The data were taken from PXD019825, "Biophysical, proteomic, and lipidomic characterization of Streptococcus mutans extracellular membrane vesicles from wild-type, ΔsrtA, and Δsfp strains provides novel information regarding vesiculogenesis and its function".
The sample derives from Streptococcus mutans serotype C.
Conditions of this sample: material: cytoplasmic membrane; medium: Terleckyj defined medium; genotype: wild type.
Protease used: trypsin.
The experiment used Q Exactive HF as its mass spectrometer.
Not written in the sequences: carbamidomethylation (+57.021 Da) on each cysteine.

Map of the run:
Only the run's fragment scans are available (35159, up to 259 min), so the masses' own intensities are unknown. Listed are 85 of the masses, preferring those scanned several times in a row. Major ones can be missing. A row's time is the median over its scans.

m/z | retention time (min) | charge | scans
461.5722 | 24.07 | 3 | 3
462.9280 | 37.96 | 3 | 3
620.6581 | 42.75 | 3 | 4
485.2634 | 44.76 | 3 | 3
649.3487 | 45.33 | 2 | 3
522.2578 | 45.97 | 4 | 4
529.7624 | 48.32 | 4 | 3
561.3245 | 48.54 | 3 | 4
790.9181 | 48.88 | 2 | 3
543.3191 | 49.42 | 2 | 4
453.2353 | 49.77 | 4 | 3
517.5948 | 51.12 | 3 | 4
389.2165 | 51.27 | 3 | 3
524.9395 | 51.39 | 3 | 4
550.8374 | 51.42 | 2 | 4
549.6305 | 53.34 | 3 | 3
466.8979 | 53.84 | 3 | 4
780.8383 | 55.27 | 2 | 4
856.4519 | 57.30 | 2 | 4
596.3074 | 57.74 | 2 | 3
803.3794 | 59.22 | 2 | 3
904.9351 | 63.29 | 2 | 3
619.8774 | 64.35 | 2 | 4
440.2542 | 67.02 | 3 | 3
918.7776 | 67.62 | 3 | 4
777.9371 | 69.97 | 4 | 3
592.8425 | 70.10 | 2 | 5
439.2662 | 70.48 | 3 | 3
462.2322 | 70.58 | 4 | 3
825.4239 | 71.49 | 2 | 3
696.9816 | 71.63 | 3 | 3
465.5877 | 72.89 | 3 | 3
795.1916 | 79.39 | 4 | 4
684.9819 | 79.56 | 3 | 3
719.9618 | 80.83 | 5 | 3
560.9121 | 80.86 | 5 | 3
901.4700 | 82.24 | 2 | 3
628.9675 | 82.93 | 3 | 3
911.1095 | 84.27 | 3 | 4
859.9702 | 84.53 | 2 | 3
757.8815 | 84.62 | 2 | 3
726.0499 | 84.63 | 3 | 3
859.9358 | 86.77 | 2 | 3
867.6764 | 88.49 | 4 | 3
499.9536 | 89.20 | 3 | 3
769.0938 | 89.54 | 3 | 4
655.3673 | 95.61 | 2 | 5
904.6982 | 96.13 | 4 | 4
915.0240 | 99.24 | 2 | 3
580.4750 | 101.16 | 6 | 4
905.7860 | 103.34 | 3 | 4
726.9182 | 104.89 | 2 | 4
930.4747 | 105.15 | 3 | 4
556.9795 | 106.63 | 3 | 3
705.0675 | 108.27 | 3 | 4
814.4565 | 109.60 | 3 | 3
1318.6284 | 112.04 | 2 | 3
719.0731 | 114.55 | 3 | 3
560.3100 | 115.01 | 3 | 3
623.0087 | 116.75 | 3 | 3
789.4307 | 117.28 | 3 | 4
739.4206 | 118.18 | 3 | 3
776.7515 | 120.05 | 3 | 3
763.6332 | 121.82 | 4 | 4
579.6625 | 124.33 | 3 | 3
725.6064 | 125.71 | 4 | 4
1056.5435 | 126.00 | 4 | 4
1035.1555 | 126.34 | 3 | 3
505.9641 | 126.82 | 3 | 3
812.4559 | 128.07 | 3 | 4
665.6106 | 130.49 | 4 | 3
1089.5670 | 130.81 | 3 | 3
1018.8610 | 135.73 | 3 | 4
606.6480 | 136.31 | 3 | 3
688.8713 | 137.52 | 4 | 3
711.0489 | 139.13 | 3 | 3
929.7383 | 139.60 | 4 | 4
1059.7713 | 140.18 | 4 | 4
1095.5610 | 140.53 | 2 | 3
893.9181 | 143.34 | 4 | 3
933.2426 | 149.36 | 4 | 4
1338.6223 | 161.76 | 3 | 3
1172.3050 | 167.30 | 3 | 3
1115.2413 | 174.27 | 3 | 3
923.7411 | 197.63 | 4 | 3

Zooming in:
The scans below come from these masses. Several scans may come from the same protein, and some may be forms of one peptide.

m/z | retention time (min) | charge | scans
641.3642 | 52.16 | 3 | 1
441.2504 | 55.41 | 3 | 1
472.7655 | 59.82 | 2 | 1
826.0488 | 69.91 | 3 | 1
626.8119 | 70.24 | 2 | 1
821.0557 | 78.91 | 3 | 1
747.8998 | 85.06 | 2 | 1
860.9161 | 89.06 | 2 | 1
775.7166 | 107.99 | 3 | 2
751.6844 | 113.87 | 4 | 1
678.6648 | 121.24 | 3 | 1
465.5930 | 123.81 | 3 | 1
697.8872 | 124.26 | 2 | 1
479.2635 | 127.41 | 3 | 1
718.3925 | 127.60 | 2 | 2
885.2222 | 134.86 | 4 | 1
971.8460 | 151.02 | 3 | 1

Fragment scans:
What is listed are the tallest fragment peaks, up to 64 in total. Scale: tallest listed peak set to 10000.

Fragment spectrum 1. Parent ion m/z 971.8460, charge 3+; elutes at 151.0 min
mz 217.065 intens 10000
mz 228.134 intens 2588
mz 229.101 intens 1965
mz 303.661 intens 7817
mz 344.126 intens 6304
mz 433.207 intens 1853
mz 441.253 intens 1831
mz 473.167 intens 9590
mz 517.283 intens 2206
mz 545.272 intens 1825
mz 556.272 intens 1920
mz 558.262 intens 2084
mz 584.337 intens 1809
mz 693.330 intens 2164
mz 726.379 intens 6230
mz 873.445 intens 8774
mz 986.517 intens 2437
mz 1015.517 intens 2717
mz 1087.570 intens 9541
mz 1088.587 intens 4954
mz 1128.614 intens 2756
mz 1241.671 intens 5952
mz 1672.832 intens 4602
Suggested sequence: LAMTGAIKDNLLPMDEITIFGLDFFK, 90%
Ions assigned: 228.134 internal NL, 229.101 internal PM, 344.126 internal PMD, 433.207 internal FGLD, 441.253 y3+, 473.167 internal PMDE, 545.272 b6+, 556.272 y4+, 726.379 y6+, 873.445 y7+, 986.517 y8+, 1015.517 b10+, 1087.570 y9+, 1128.614 b11+, 1241.671 b12+, 1672.832 y14+

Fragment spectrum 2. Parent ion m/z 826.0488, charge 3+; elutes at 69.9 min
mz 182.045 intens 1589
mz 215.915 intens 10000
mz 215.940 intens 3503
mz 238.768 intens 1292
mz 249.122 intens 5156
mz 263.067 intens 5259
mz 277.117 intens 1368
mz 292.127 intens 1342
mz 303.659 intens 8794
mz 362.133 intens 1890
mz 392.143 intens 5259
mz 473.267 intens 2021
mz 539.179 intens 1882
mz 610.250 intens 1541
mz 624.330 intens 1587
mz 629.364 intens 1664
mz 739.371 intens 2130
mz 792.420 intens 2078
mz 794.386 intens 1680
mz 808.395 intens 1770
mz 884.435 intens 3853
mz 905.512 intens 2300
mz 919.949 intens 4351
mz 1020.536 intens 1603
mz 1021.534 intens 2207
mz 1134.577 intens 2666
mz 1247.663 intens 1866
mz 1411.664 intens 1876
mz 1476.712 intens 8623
Suggested sequence: FEDM(ox)VAYQGGDLNDLYRPSAAK, 90%
Ions assigned: 249.122 a2+, 263.067 internal DM(ox), 277.117 b2+, 292.127 internal YQ, 362.133 internal DM(ox)V, 392.143 b3+, 473.267 y5+, 539.179 b4+, 624.330 y11++, 629.364 y6+, 792.420 y7+, 794.386 y15-NH3++, 884.435 y16++, 905.512 y8+, 919.949 y17++, 1020.536 y9+, 1134.577 y10+, 1247.663 y11+, 1476.712 y14+

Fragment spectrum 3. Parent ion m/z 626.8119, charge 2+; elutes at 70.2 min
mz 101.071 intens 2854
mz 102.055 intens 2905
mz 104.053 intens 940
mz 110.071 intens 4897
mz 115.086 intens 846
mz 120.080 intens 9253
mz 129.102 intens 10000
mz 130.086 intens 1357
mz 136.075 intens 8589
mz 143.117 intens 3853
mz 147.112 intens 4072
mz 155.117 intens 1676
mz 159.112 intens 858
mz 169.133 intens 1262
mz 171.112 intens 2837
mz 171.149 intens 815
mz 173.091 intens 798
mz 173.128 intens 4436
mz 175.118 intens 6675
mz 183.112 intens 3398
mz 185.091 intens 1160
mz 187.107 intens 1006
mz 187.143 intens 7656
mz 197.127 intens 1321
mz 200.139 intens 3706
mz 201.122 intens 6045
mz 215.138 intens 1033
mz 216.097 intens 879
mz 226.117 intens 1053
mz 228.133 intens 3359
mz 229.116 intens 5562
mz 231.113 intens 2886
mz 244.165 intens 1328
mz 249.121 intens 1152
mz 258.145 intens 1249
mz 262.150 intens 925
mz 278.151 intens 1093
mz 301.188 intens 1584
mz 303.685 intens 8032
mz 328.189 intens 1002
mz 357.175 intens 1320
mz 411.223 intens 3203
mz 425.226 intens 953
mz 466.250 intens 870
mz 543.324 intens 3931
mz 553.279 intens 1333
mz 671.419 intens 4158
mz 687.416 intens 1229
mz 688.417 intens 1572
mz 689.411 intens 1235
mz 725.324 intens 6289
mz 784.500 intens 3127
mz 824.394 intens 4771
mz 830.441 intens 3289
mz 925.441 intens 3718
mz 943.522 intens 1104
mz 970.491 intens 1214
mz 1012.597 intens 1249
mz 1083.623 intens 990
Suggested sequence: LDVTVGDGAFMK, 99%
Ions assigned: 104.053 Imm-M, 120.080 Imm-F, 129.102 y1-H2O+, 130.086 y1-NH3+, 147.112 y1+, 201.122 a2+, 229.116 b2+, 258.145 internal TVG, 278.151 y2+, 328.189 b3+, 411.223 b4-H2O+, 425.226 y3+, 553.279 y5+, 725.324 y7+, 824.394 y8+, 925.441 y9+

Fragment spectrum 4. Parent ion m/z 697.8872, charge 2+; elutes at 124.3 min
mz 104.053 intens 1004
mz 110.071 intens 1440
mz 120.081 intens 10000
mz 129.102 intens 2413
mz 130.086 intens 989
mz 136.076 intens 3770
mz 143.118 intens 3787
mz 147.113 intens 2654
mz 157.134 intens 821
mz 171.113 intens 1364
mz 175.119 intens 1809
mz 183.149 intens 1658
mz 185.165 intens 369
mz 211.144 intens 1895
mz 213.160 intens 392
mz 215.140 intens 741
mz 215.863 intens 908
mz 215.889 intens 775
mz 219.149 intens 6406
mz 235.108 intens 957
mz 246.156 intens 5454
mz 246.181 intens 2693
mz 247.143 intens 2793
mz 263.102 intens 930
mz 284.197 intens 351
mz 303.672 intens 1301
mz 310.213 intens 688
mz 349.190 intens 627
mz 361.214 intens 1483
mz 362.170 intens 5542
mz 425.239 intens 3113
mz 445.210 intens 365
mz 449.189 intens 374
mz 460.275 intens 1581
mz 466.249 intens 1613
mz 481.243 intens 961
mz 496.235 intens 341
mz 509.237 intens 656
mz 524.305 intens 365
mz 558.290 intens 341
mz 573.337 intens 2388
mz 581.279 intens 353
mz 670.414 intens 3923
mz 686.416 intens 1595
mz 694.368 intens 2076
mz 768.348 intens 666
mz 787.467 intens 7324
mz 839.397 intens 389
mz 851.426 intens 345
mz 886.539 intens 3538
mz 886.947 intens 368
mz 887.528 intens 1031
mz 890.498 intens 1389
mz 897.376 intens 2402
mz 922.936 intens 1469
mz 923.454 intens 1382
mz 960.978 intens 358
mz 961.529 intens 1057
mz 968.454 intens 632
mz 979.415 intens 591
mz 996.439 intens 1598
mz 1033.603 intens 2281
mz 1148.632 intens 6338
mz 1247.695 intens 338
Suggested sequence: FVDFVTILVDAR, 99%
Ions assigned: 120.081 Imm-F, 175.119 y1+, 185.165 internal LV-CO, 213.160 internal LV, 215.140 internal TI, 219.149 a2+, 235.108 internal DF-CO, 246.156 y2+, 247.143 b2+, 263.102 internal DF, 362.170 b3+, 481.243 a4+, 509.237 b4+, 573.337 y5+, 686.416 y6+, 787.467 y7+, 886.539 y8+, 1033.603 y9+, 1148.632 y10+, 1247.695 y11+

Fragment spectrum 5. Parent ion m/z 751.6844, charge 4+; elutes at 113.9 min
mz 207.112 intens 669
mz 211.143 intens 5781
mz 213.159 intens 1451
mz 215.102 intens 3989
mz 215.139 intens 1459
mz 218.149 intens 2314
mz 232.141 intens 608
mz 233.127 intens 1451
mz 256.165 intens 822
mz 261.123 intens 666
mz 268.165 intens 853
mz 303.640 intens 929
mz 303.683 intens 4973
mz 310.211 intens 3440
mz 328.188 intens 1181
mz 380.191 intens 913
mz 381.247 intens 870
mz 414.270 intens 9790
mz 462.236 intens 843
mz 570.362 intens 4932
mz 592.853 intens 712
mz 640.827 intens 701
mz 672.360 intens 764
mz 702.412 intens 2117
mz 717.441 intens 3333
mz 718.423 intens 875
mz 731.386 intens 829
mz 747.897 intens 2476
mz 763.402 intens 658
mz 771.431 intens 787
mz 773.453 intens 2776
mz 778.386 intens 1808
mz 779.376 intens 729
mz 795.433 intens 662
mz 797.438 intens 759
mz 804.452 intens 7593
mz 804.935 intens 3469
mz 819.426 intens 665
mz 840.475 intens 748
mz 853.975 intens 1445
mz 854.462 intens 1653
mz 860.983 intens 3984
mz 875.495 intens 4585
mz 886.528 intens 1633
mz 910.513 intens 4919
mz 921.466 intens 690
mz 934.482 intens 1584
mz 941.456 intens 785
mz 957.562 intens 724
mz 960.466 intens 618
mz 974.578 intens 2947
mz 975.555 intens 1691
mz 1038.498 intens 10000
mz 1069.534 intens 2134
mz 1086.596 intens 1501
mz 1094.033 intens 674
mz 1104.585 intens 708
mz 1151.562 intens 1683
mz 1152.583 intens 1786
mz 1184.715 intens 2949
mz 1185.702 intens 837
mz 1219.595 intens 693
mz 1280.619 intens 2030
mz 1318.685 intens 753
Suggested sequence: VDKHSTGGVGDKVTLILVPLVASFGVPVAK, 90%
Ions assigned: 211.143 internal PL, 213.159 internal LV, 215.102 b2+, 215.139 internal TL, 218.149 y2+, 268.165 internal PVA, 310.211 internal LVP, 381.247 internal PLVA, 414.270 y4+, 570.362 y6+, 592.853 y12++, 640.827 b13++, 747.897 b15++, 795.433 b16-H2O++, 804.452 y8+, 860.983 b17++, 875.495 y9+, 910.513 b18++, 974.578 y10+, 1184.715 y12+
Apparently also in the isolation window: DVIAAAGYGQAFTHGIGHGIGLDIHEIPYFGNVEGR/5 at m/z 751.18, with 232.141 y2+, 328.188 b3+, 778.386 y7+, 1038.498 y9+, 1280.619 y11+

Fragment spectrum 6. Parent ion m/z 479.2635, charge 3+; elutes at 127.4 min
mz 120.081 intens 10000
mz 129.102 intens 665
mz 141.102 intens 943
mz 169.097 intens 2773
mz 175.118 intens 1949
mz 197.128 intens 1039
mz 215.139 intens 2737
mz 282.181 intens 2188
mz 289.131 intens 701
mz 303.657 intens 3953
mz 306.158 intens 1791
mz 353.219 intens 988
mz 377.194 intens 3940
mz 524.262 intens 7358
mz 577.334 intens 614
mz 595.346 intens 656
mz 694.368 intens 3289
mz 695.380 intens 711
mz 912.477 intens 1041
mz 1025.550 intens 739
Suggested sequence: ELPALAFGLFAMR, 99%
Ions assigned: 120.081 Imm-F, 141.102 internal PA-CO, 169.097 internal PA, 175.118 y1+, 215.139 a2+, 282.181 internal LPA, 289.131 y2-NH3+, 306.158 y2+, 353.219 internal PALA, 377.194 y3+, 524.262 y4+, 577.334 b6-H2O+, 595.346 b6+, 694.368 y6+, 912.477 y8+, 1025.550 y9+

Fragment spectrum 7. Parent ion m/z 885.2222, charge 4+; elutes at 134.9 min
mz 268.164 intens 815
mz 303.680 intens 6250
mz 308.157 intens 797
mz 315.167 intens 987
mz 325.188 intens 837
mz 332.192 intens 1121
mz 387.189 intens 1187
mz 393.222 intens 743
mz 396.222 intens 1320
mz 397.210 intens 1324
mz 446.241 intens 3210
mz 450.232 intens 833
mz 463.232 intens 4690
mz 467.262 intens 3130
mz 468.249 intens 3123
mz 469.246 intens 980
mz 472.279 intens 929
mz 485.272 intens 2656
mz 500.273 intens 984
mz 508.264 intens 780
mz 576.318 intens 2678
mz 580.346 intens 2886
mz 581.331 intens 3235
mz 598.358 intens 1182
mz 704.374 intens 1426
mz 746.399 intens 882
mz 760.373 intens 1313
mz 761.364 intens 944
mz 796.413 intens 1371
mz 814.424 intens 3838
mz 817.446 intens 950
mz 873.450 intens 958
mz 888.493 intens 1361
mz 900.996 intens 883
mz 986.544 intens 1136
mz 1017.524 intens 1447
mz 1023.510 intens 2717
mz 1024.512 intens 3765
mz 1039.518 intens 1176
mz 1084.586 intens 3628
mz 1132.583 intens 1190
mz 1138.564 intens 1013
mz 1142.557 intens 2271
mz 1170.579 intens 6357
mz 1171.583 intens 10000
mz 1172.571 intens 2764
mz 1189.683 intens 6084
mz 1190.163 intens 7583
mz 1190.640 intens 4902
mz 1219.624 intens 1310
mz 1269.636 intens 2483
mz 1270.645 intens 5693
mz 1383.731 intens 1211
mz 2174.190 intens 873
Suggested sequence: QTIAAITDMSQPLGQAIGNRLEVLEALQIMQGK, 90%
Ions assigned: 268.164 internal PLG, 315.167 y3-NH3+, 325.188 b3-H2O+, 332.192 y3+, 396.222 b4-H2O+, 397.210 b4-NH3+, 463.232 y4+, 467.262 b5-H2O+, 468.249 b5-NH3+, 485.272 b5+, 500.273 y9-H2O++, 576.318 y5+, 580.346 b6-H2O+, 581.331 y15+++, 598.358 b6+, 704.374 y6+, 796.413 b8-H2O+, 814.424 b8+, 817.446 y7+, 888.493 y8+, 1017.524 y9+, 1084.586 y20++, 1142.557 b11-H2O+, 1189.683 y22++

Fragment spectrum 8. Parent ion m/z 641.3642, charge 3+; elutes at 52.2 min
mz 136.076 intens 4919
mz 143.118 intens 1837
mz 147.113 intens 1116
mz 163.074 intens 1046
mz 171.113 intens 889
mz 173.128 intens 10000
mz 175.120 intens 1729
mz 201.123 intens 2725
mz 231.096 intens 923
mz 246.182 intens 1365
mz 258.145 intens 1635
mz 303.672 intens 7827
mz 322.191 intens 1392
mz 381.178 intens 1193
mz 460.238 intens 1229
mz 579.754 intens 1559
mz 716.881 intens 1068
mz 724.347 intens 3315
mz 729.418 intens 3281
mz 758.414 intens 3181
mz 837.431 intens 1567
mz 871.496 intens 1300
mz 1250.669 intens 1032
Suggested sequence: SLTEIKEHLINGQALQK, 90%
Ions assigned: 147.113 y1+, 173.128 a2+, 201.123 b2+, 258.145 y2-NH3+, 758.414 y7+, 871.496 y8+, 1250.669 y11+

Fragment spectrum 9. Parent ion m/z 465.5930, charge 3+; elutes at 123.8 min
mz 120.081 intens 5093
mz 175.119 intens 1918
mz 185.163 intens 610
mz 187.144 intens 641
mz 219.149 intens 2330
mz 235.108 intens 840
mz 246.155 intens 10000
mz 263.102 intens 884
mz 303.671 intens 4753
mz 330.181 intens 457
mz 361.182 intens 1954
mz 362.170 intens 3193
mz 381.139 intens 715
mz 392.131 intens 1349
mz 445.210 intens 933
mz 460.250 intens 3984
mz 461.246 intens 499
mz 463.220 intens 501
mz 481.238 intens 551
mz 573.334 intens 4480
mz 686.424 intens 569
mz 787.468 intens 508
The same neutral mass as scan 4, at another charge and at about the same time. Shared peaks include that scan's b3+, y1+, y2+, y5+, y6+ and y7+.
Suggested sequence: FVDFVTILVDAR, 99%
Ions assigned: 120.081 Imm-F, 175.119 y1+, 219.149 a2+, 235.108 internal DF-CO, 246.155 y2+, 263.102 internal DF, 361.182 y3+, 362.170 b3+, 460.250 y4+, 463.220 internal DFVT, 573.334 y5+, 686.424 y6+, 787.468 y7+

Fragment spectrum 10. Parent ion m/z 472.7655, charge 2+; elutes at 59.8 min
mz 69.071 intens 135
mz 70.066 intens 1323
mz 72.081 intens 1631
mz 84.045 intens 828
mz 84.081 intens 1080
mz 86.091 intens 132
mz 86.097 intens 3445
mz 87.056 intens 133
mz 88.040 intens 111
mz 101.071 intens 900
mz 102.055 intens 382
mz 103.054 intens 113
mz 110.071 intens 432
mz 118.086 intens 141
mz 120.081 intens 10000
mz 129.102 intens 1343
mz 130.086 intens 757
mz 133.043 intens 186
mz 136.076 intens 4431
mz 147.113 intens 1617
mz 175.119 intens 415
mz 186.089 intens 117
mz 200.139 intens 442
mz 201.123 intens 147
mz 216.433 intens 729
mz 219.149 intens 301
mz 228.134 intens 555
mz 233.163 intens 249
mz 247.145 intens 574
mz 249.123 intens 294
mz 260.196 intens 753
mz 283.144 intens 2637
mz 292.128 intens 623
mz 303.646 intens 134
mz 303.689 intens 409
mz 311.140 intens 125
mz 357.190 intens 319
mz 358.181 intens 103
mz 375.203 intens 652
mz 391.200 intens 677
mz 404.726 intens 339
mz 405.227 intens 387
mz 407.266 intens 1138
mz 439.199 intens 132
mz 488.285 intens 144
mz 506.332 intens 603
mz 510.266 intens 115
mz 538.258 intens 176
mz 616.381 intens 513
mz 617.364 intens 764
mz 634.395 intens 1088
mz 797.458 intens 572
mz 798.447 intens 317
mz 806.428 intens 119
Suggested sequence: FYQVFIK, 99%
Ions assigned: 72.081 Imm-V, 84.045 Imm-Q-NH3, 84.081 Imm-K-NH3, 86.097 Imm-L/I, 101.071 Imm-Q, 120.081 Imm-F, 129.102 y1-H2O+, 130.086 y1-NH3+, 136.076 Imm-Y, 147.113 y1+, 200.139 internal QV-CO, 219.149 internal VF-CO, 228.134 internal QV, 247.145 internal VF, 260.196 y2+, 283.144 a2+, 292.128 internal YQ, 311.140 b2+, 375.203 internal QVF, 391.200 internal YQV, 407.266 y3+, 439.199 b3+, 488.285 internal QVFI, 506.332 y4+, 617.364 y5-NH3+, 634.395 y5+, 797.458 y6+

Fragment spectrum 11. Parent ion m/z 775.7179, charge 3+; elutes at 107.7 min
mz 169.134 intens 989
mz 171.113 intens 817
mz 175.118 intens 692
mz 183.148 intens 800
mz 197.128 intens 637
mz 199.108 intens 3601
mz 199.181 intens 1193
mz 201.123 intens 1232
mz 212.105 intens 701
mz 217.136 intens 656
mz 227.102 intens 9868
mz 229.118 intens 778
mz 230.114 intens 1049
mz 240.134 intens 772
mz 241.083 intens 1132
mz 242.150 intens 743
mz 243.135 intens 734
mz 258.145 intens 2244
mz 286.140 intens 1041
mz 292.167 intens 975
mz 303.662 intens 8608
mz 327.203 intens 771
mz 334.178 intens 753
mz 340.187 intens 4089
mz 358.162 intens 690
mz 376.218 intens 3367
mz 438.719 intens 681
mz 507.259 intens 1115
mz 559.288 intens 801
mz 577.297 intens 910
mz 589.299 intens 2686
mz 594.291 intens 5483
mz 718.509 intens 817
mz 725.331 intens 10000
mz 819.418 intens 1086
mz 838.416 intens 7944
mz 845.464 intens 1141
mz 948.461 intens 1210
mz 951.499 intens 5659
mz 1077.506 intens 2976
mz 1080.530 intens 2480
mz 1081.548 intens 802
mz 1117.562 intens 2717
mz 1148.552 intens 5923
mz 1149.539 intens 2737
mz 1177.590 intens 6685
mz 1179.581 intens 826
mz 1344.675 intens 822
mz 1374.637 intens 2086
Suggested sequence: YKGIDLEEEAPEIIMSMTQK, 99%
Ions assigned: 171.113 internal GI, 199.108 internal PE-CO, 201.123 internal ID-CO, 227.102 internal PE, 229.118 internal ID, 230.114 internal TQ, 243.135 internal LE, 258.145 y2-NH3+, 286.140 internal GID, 292.167 b2+, 340.187 internal PEI, 358.162 internal DLE, 376.218 y3+, 507.259 y4+, 559.288 b5-H2O+, 577.297 b5+, 589.299 y10++, 594.291 y5+, 725.331 y6+, 819.418 b7+, 838.416 y7+, 948.461 b8+, 951.499 y8+, 1077.506 b9+, 1080.530 y9+, 1081.548 y19++, 1148.552 b10+, 1177.590 y10+, 1374.637 b12+

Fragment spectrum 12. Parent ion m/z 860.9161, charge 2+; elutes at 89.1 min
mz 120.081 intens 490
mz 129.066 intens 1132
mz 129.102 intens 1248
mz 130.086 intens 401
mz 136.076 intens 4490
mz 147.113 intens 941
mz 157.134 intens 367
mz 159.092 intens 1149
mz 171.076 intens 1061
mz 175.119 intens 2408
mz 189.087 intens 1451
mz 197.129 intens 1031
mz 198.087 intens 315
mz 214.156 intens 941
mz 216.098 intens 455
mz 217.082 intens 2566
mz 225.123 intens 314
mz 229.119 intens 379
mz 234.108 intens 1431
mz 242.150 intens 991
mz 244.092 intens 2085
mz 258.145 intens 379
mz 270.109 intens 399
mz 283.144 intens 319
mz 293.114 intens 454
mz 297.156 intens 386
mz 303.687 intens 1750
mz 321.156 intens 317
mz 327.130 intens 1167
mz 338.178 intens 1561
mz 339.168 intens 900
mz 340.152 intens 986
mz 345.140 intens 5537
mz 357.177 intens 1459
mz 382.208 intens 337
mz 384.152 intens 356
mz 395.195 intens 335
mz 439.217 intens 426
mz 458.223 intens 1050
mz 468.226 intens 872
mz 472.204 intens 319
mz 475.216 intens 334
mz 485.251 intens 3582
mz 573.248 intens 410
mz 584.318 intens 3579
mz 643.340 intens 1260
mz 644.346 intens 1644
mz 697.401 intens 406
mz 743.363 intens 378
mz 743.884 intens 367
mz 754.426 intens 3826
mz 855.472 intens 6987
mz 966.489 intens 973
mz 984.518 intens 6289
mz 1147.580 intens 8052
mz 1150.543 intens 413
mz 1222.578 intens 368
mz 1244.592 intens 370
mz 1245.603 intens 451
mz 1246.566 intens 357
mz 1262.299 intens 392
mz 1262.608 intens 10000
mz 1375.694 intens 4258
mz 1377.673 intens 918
Suggested sequence: TDQLDYETGIVFYR picked at isotope +1, 99%
Ions assigned: 120.081 Imm-F, 136.076 Imm-Y, 175.119 y1+, 189.087 a2+, 214.156 internal QL-CO, 216.098 internal DQ-CO, 217.082 b2+, 229.119 internal LD, 242.150 internal QL, 244.092 internal DQ, 293.114 internal YE, 321.156 y2-NH3+, 327.130 b3-H2O+, 338.178 y2+, 345.140 b3+, 357.177 internal DQL, 458.223 b4+, 468.226 y3-NH3+, 472.204 internal DQLD, 485.251 y3+, 573.248 b5+, 584.318 y4+, 697.401 y5+, 743.363 y12-H2O++, 754.426 y6+, 855.472 y7+, 984.518 y8+, 1147.580 y9+, 1244.592 y10-H2O+, 1245.603 y10-H2O+ 13C, 1262.608 y10+, 1375.694 y11+

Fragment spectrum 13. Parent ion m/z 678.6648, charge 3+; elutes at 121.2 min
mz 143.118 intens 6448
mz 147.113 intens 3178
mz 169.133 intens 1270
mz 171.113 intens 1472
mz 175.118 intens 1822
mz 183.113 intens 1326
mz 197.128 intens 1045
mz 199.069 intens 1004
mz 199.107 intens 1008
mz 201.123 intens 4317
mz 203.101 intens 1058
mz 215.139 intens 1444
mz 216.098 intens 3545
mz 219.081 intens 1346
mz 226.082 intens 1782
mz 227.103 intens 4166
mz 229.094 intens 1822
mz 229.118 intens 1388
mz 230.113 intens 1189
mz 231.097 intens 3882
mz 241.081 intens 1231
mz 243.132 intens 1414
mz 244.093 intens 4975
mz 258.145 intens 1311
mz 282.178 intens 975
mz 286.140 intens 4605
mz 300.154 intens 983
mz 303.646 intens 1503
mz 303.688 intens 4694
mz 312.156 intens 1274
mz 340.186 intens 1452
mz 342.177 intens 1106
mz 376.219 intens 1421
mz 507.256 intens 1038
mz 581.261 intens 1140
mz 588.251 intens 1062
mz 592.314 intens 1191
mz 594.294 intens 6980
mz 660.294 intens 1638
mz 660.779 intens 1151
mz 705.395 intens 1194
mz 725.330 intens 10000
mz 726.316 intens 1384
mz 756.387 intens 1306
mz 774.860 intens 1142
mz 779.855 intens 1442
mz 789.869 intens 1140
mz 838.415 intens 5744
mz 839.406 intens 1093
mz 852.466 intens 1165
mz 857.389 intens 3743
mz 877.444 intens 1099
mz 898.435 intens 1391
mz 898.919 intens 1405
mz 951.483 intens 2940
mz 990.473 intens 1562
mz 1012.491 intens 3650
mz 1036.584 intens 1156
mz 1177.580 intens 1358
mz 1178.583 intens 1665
Against scan 11, this peptide measures about 291.16 Da lighter. Shared peaks include scan 11's y3+, y4+, y5+, y6+ and y7+. Shifted by that mass: that scan's b5+ to 286.140 (b3+ here), b10+ to 857.389 (b8+ here).
Suggested sequence: GIDLEEEAPEIIMSMTQK, 99%
Ions assigned: 143.118 a2+, 147.113 y1+, 171.113 b2+, 258.145 a3+, 286.140 b3+, 340.186 internal PEI, 376.219 y3+, 507.256 y4+, 594.294 y5+, 725.330 y6+, 838.415 y7+, 857.389 b8+

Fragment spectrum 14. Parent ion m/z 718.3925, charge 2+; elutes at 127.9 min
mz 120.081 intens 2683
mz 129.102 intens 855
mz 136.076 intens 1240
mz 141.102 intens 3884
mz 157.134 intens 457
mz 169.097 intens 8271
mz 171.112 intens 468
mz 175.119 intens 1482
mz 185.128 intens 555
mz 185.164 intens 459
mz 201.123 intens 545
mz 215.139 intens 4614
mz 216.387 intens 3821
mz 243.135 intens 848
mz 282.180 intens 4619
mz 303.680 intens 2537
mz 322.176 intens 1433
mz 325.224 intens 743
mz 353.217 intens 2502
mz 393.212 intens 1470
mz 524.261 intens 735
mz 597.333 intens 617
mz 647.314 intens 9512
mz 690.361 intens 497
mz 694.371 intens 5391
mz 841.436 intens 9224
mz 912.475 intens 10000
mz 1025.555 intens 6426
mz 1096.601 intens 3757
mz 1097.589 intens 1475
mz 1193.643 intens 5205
Same neutral mass as scan 6, in a different charge state and at about the same time. The peaks in common include scan 6's y1+, y4+, y6+, y8+ and y9+.
Suggested sequence: ELPALAFGLFAMR, 99%
Ions assigned: 120.081 Imm-F, 141.102 internal PA-CO, 157.134 internal AL-CO, 169.097 internal PA, 171.112 internal GL, 175.119 y1+, 185.128 internal AL, 215.139 a2+, 243.135 b2+, 282.180 internal LPA, 322.176 b3-H2O+, 353.217 internal PALA, 393.212 b4-H2O+, 524.261 y4+, 597.333 y11++, 694.371 y6+, 841.436 y7+, 912.475 y8+, 1025.555 y9+, 1096.601 y10+, 1193.643 y11+

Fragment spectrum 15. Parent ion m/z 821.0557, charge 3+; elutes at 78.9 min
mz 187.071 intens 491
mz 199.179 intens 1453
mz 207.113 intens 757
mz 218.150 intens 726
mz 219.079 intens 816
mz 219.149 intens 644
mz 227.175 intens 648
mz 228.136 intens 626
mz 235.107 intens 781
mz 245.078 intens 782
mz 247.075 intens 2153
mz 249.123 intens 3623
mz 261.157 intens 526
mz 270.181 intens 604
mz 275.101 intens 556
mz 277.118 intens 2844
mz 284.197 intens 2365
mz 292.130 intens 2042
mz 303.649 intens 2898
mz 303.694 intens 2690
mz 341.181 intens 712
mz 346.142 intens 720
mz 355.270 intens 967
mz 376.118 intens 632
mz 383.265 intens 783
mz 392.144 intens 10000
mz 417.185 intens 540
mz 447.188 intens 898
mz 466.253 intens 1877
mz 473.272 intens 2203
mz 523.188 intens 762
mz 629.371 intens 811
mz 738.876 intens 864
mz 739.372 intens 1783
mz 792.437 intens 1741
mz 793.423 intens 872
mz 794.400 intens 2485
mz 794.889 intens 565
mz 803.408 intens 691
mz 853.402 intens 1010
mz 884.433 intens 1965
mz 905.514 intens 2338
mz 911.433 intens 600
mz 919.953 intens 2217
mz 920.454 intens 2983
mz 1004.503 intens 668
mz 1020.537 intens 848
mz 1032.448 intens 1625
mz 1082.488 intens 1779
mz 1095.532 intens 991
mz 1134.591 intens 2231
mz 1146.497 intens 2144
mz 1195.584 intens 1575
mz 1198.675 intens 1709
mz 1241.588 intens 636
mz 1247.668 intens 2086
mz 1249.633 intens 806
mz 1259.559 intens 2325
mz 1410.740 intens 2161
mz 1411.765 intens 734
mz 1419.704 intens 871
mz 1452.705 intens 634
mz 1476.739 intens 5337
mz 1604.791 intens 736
Suggested sequence: FEDMVAYQGGDLNDLYRPSAAK picked at isotope +1, 99%
Ions assigned: 207.113 internal AY-CO, 218.150 y2+, 219.079 internal DM-CO, 228.136 y5-H2O++, 235.107 internal AY, 245.078 internal ED, 247.075 internal DM, 249.123 a2+, 277.118 b2+, 292.130 internal YQ, 346.142 internal DMV, 376.118 internal EDM, 392.144 b3+, 473.272 y5+, 523.188 b4+, 629.371 y6+, 738.876 y14++, 739.372 y14++ 13C, 792.437 y7+, 794.400 y15-NH3++, 884.433 y16++, 905.514 y8+, 911.433 y17-NH3++, 919.953 y17++, 920.454 y17++ 13C, 1020.537 y9+, 1134.591 y10+, 1247.668 y11+, 1419.704 y13+, 1476.739 y14+, 1604.791 y15+

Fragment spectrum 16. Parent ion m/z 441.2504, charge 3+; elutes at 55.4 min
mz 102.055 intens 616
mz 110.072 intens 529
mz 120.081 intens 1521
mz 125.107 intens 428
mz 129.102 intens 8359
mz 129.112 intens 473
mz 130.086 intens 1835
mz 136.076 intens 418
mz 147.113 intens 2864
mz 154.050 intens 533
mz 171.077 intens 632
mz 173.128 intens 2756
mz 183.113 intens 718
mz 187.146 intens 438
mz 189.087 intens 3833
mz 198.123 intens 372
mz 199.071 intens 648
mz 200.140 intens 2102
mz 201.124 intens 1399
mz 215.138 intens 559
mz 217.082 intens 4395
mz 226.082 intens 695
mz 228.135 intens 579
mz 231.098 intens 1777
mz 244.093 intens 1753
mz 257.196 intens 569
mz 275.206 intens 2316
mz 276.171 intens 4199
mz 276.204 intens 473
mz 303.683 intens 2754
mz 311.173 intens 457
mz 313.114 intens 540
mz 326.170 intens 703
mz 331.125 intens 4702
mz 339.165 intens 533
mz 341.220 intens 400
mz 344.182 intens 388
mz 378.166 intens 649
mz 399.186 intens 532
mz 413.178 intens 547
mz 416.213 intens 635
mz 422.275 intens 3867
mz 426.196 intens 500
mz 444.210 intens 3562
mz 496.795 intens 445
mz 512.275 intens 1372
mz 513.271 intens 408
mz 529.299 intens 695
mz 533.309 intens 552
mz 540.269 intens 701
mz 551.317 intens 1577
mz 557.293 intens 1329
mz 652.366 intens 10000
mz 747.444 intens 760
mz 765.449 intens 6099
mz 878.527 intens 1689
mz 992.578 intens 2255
Suggested sequence: LSENLLTEFKK, 99%
Ions assigned: 102.055 Imm-E, 120.081 Imm-F, 129.102 y1-H2O+, 130.086 y1-NH3+, 147.113 y1+, 173.128 a2+, 183.113 b2-H2O+, 187.146 internal LT-CO, 189.087 internal SE-CO, 199.071 internal SE-H2O, 200.140 internal NL-CO, 201.124 b2+, 215.138 internal LT, 217.082 internal SE, 226.082 internal EN-H2O, 228.135 internal NL, 231.098 internal TE, 244.093 internal EN, 257.196 y2-H2O+, 275.206 y2+, 276.171 internal FK, 313.114 internal SEN-H2O, 326.170 internal LTE-H2O, 331.125 internal SEN, 341.220 internal NLL, 344.182 internal LTE, 378.166 internal TEF, 416.213 a4+, 422.275 y3+, 426.196 b4-H2O+, 444.210 b4+, 496.795 y8++, 529.299 a5+, 533.309 y4-H2O+, 540.269 b5-NH3+, 551.317 y4+, 557.293 b5+, 652.366 y5+, 747.444 y6-H2O+, 765.449 y6+, 878.527 y7+, 992.578 y8+

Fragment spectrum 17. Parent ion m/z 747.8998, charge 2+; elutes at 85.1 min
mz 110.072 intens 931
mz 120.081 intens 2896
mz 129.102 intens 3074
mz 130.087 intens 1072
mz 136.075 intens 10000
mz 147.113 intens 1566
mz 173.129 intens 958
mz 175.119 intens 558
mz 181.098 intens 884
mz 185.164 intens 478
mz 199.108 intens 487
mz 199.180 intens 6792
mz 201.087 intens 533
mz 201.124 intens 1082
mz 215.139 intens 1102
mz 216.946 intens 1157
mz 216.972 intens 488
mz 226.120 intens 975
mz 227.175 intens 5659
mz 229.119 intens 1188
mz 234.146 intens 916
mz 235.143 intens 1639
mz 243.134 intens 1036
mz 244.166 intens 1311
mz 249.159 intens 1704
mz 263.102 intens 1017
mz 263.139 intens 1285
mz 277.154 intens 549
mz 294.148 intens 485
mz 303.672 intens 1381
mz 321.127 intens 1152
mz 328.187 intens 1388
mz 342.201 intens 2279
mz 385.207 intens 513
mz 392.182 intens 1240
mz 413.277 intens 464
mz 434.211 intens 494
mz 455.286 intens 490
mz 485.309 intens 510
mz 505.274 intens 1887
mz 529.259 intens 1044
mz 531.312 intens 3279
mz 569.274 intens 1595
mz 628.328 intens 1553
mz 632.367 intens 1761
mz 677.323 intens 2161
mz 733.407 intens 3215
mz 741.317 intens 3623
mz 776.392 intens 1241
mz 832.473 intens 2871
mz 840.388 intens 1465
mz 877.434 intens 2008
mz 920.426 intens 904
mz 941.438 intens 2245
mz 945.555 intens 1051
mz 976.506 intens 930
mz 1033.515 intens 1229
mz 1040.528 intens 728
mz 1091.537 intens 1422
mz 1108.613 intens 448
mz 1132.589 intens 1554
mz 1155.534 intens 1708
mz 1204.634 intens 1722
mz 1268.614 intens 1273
Suggested sequence: ILLDVTVGDGAFM(ox)K, 99%
Ions assigned: 120.081 Imm-F, 129.102 y1-H2O+, 130.087 y1-NH3+, 147.113 y1+, 199.180 a2+, 227.175 b2+, 294.148 y2+, 328.187 internal LDV, 342.201 internal LLD, 455.286 b4+, 505.274 y5-CH4SO+, 569.274 y5+, 677.323 y7-CH4SO+, 741.317 y7+, 776.392 y8-CH4SO+, 840.388 y8+, 877.434 y9-CH4SO+, 941.438 y9+, 976.506 y10-CH4SO+, 1091.537 y11-CH4SO+, 1155.534 y11+, 1268.614 y12+

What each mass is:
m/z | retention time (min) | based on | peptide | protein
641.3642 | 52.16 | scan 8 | SLTEIKEHLINGQALQK | pdp
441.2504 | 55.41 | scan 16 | LSENLLTEFKK | pdp
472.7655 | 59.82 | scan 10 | FYQVFIK | Ribosome biogenesis GTPase A (Q8DUE2)
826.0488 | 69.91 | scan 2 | FEDM(ox)VAYQGGDLNDLYRPSAAK | a variant or close relative of pdp
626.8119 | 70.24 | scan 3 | LDVTVGDGAFMK | pdp
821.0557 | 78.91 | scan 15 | FEDMVAYQGGDLNDLYRPSAAK picked at isotope +1 | a variant or close relative of pdp
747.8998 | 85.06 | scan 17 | ILLDVTVGDGAFM(ox)K | pdp
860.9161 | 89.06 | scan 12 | TDQLDYETGIVFYR picked at isotope +1 | pdp
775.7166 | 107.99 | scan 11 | YKGIDLEEEAPEIIMSMTQK | Ribosome biogenesis GTPase A (Q8DUE2)
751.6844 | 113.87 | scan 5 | VDKHSTGGVGDKVTLILVPLVASFGVPVAK | pdp
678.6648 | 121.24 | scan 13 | GIDLEEEAPEIIMSMTQK | Ribosome biogenesis GTPase A (Q8DUE2)
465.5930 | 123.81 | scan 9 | FVDFVTILVDAR | Ribosome biogenesis GTPase A (Q8DUE2)
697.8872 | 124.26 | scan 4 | FVDFVTILVDAR | Ribosome biogenesis GTPase A (Q8DUE2)
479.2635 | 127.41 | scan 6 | ELPALAFGLFAMR | pdp
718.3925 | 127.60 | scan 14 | ELPALAFGLFAMR | pdp
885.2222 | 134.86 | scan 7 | QTIAAITDMSQPLGQAIGNRLEVLEALQIMQGK | pdp
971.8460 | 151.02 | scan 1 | LAMTGAIKDNLLPMDEITIFGLDFFK | Ribosome biogenesis GTPase A (Q8DUE2)

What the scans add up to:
- Scans 1, 4, 9, 10, 11 and 13: 5 peptides of Ribosome biogenesis GTPase A (SMU_993, Q8DUE2). These scans cover residues 24-35, 190-215, 226-245 and 255-261 of its 283 residues.
- Scans 2, 3, 5, 6, 7, 8, 12, 14, 15, 16 and 17: 9 peptides of Pyrimidine-nucleoside phosphorylase (pdp, Q8DU33) or of its close relatives.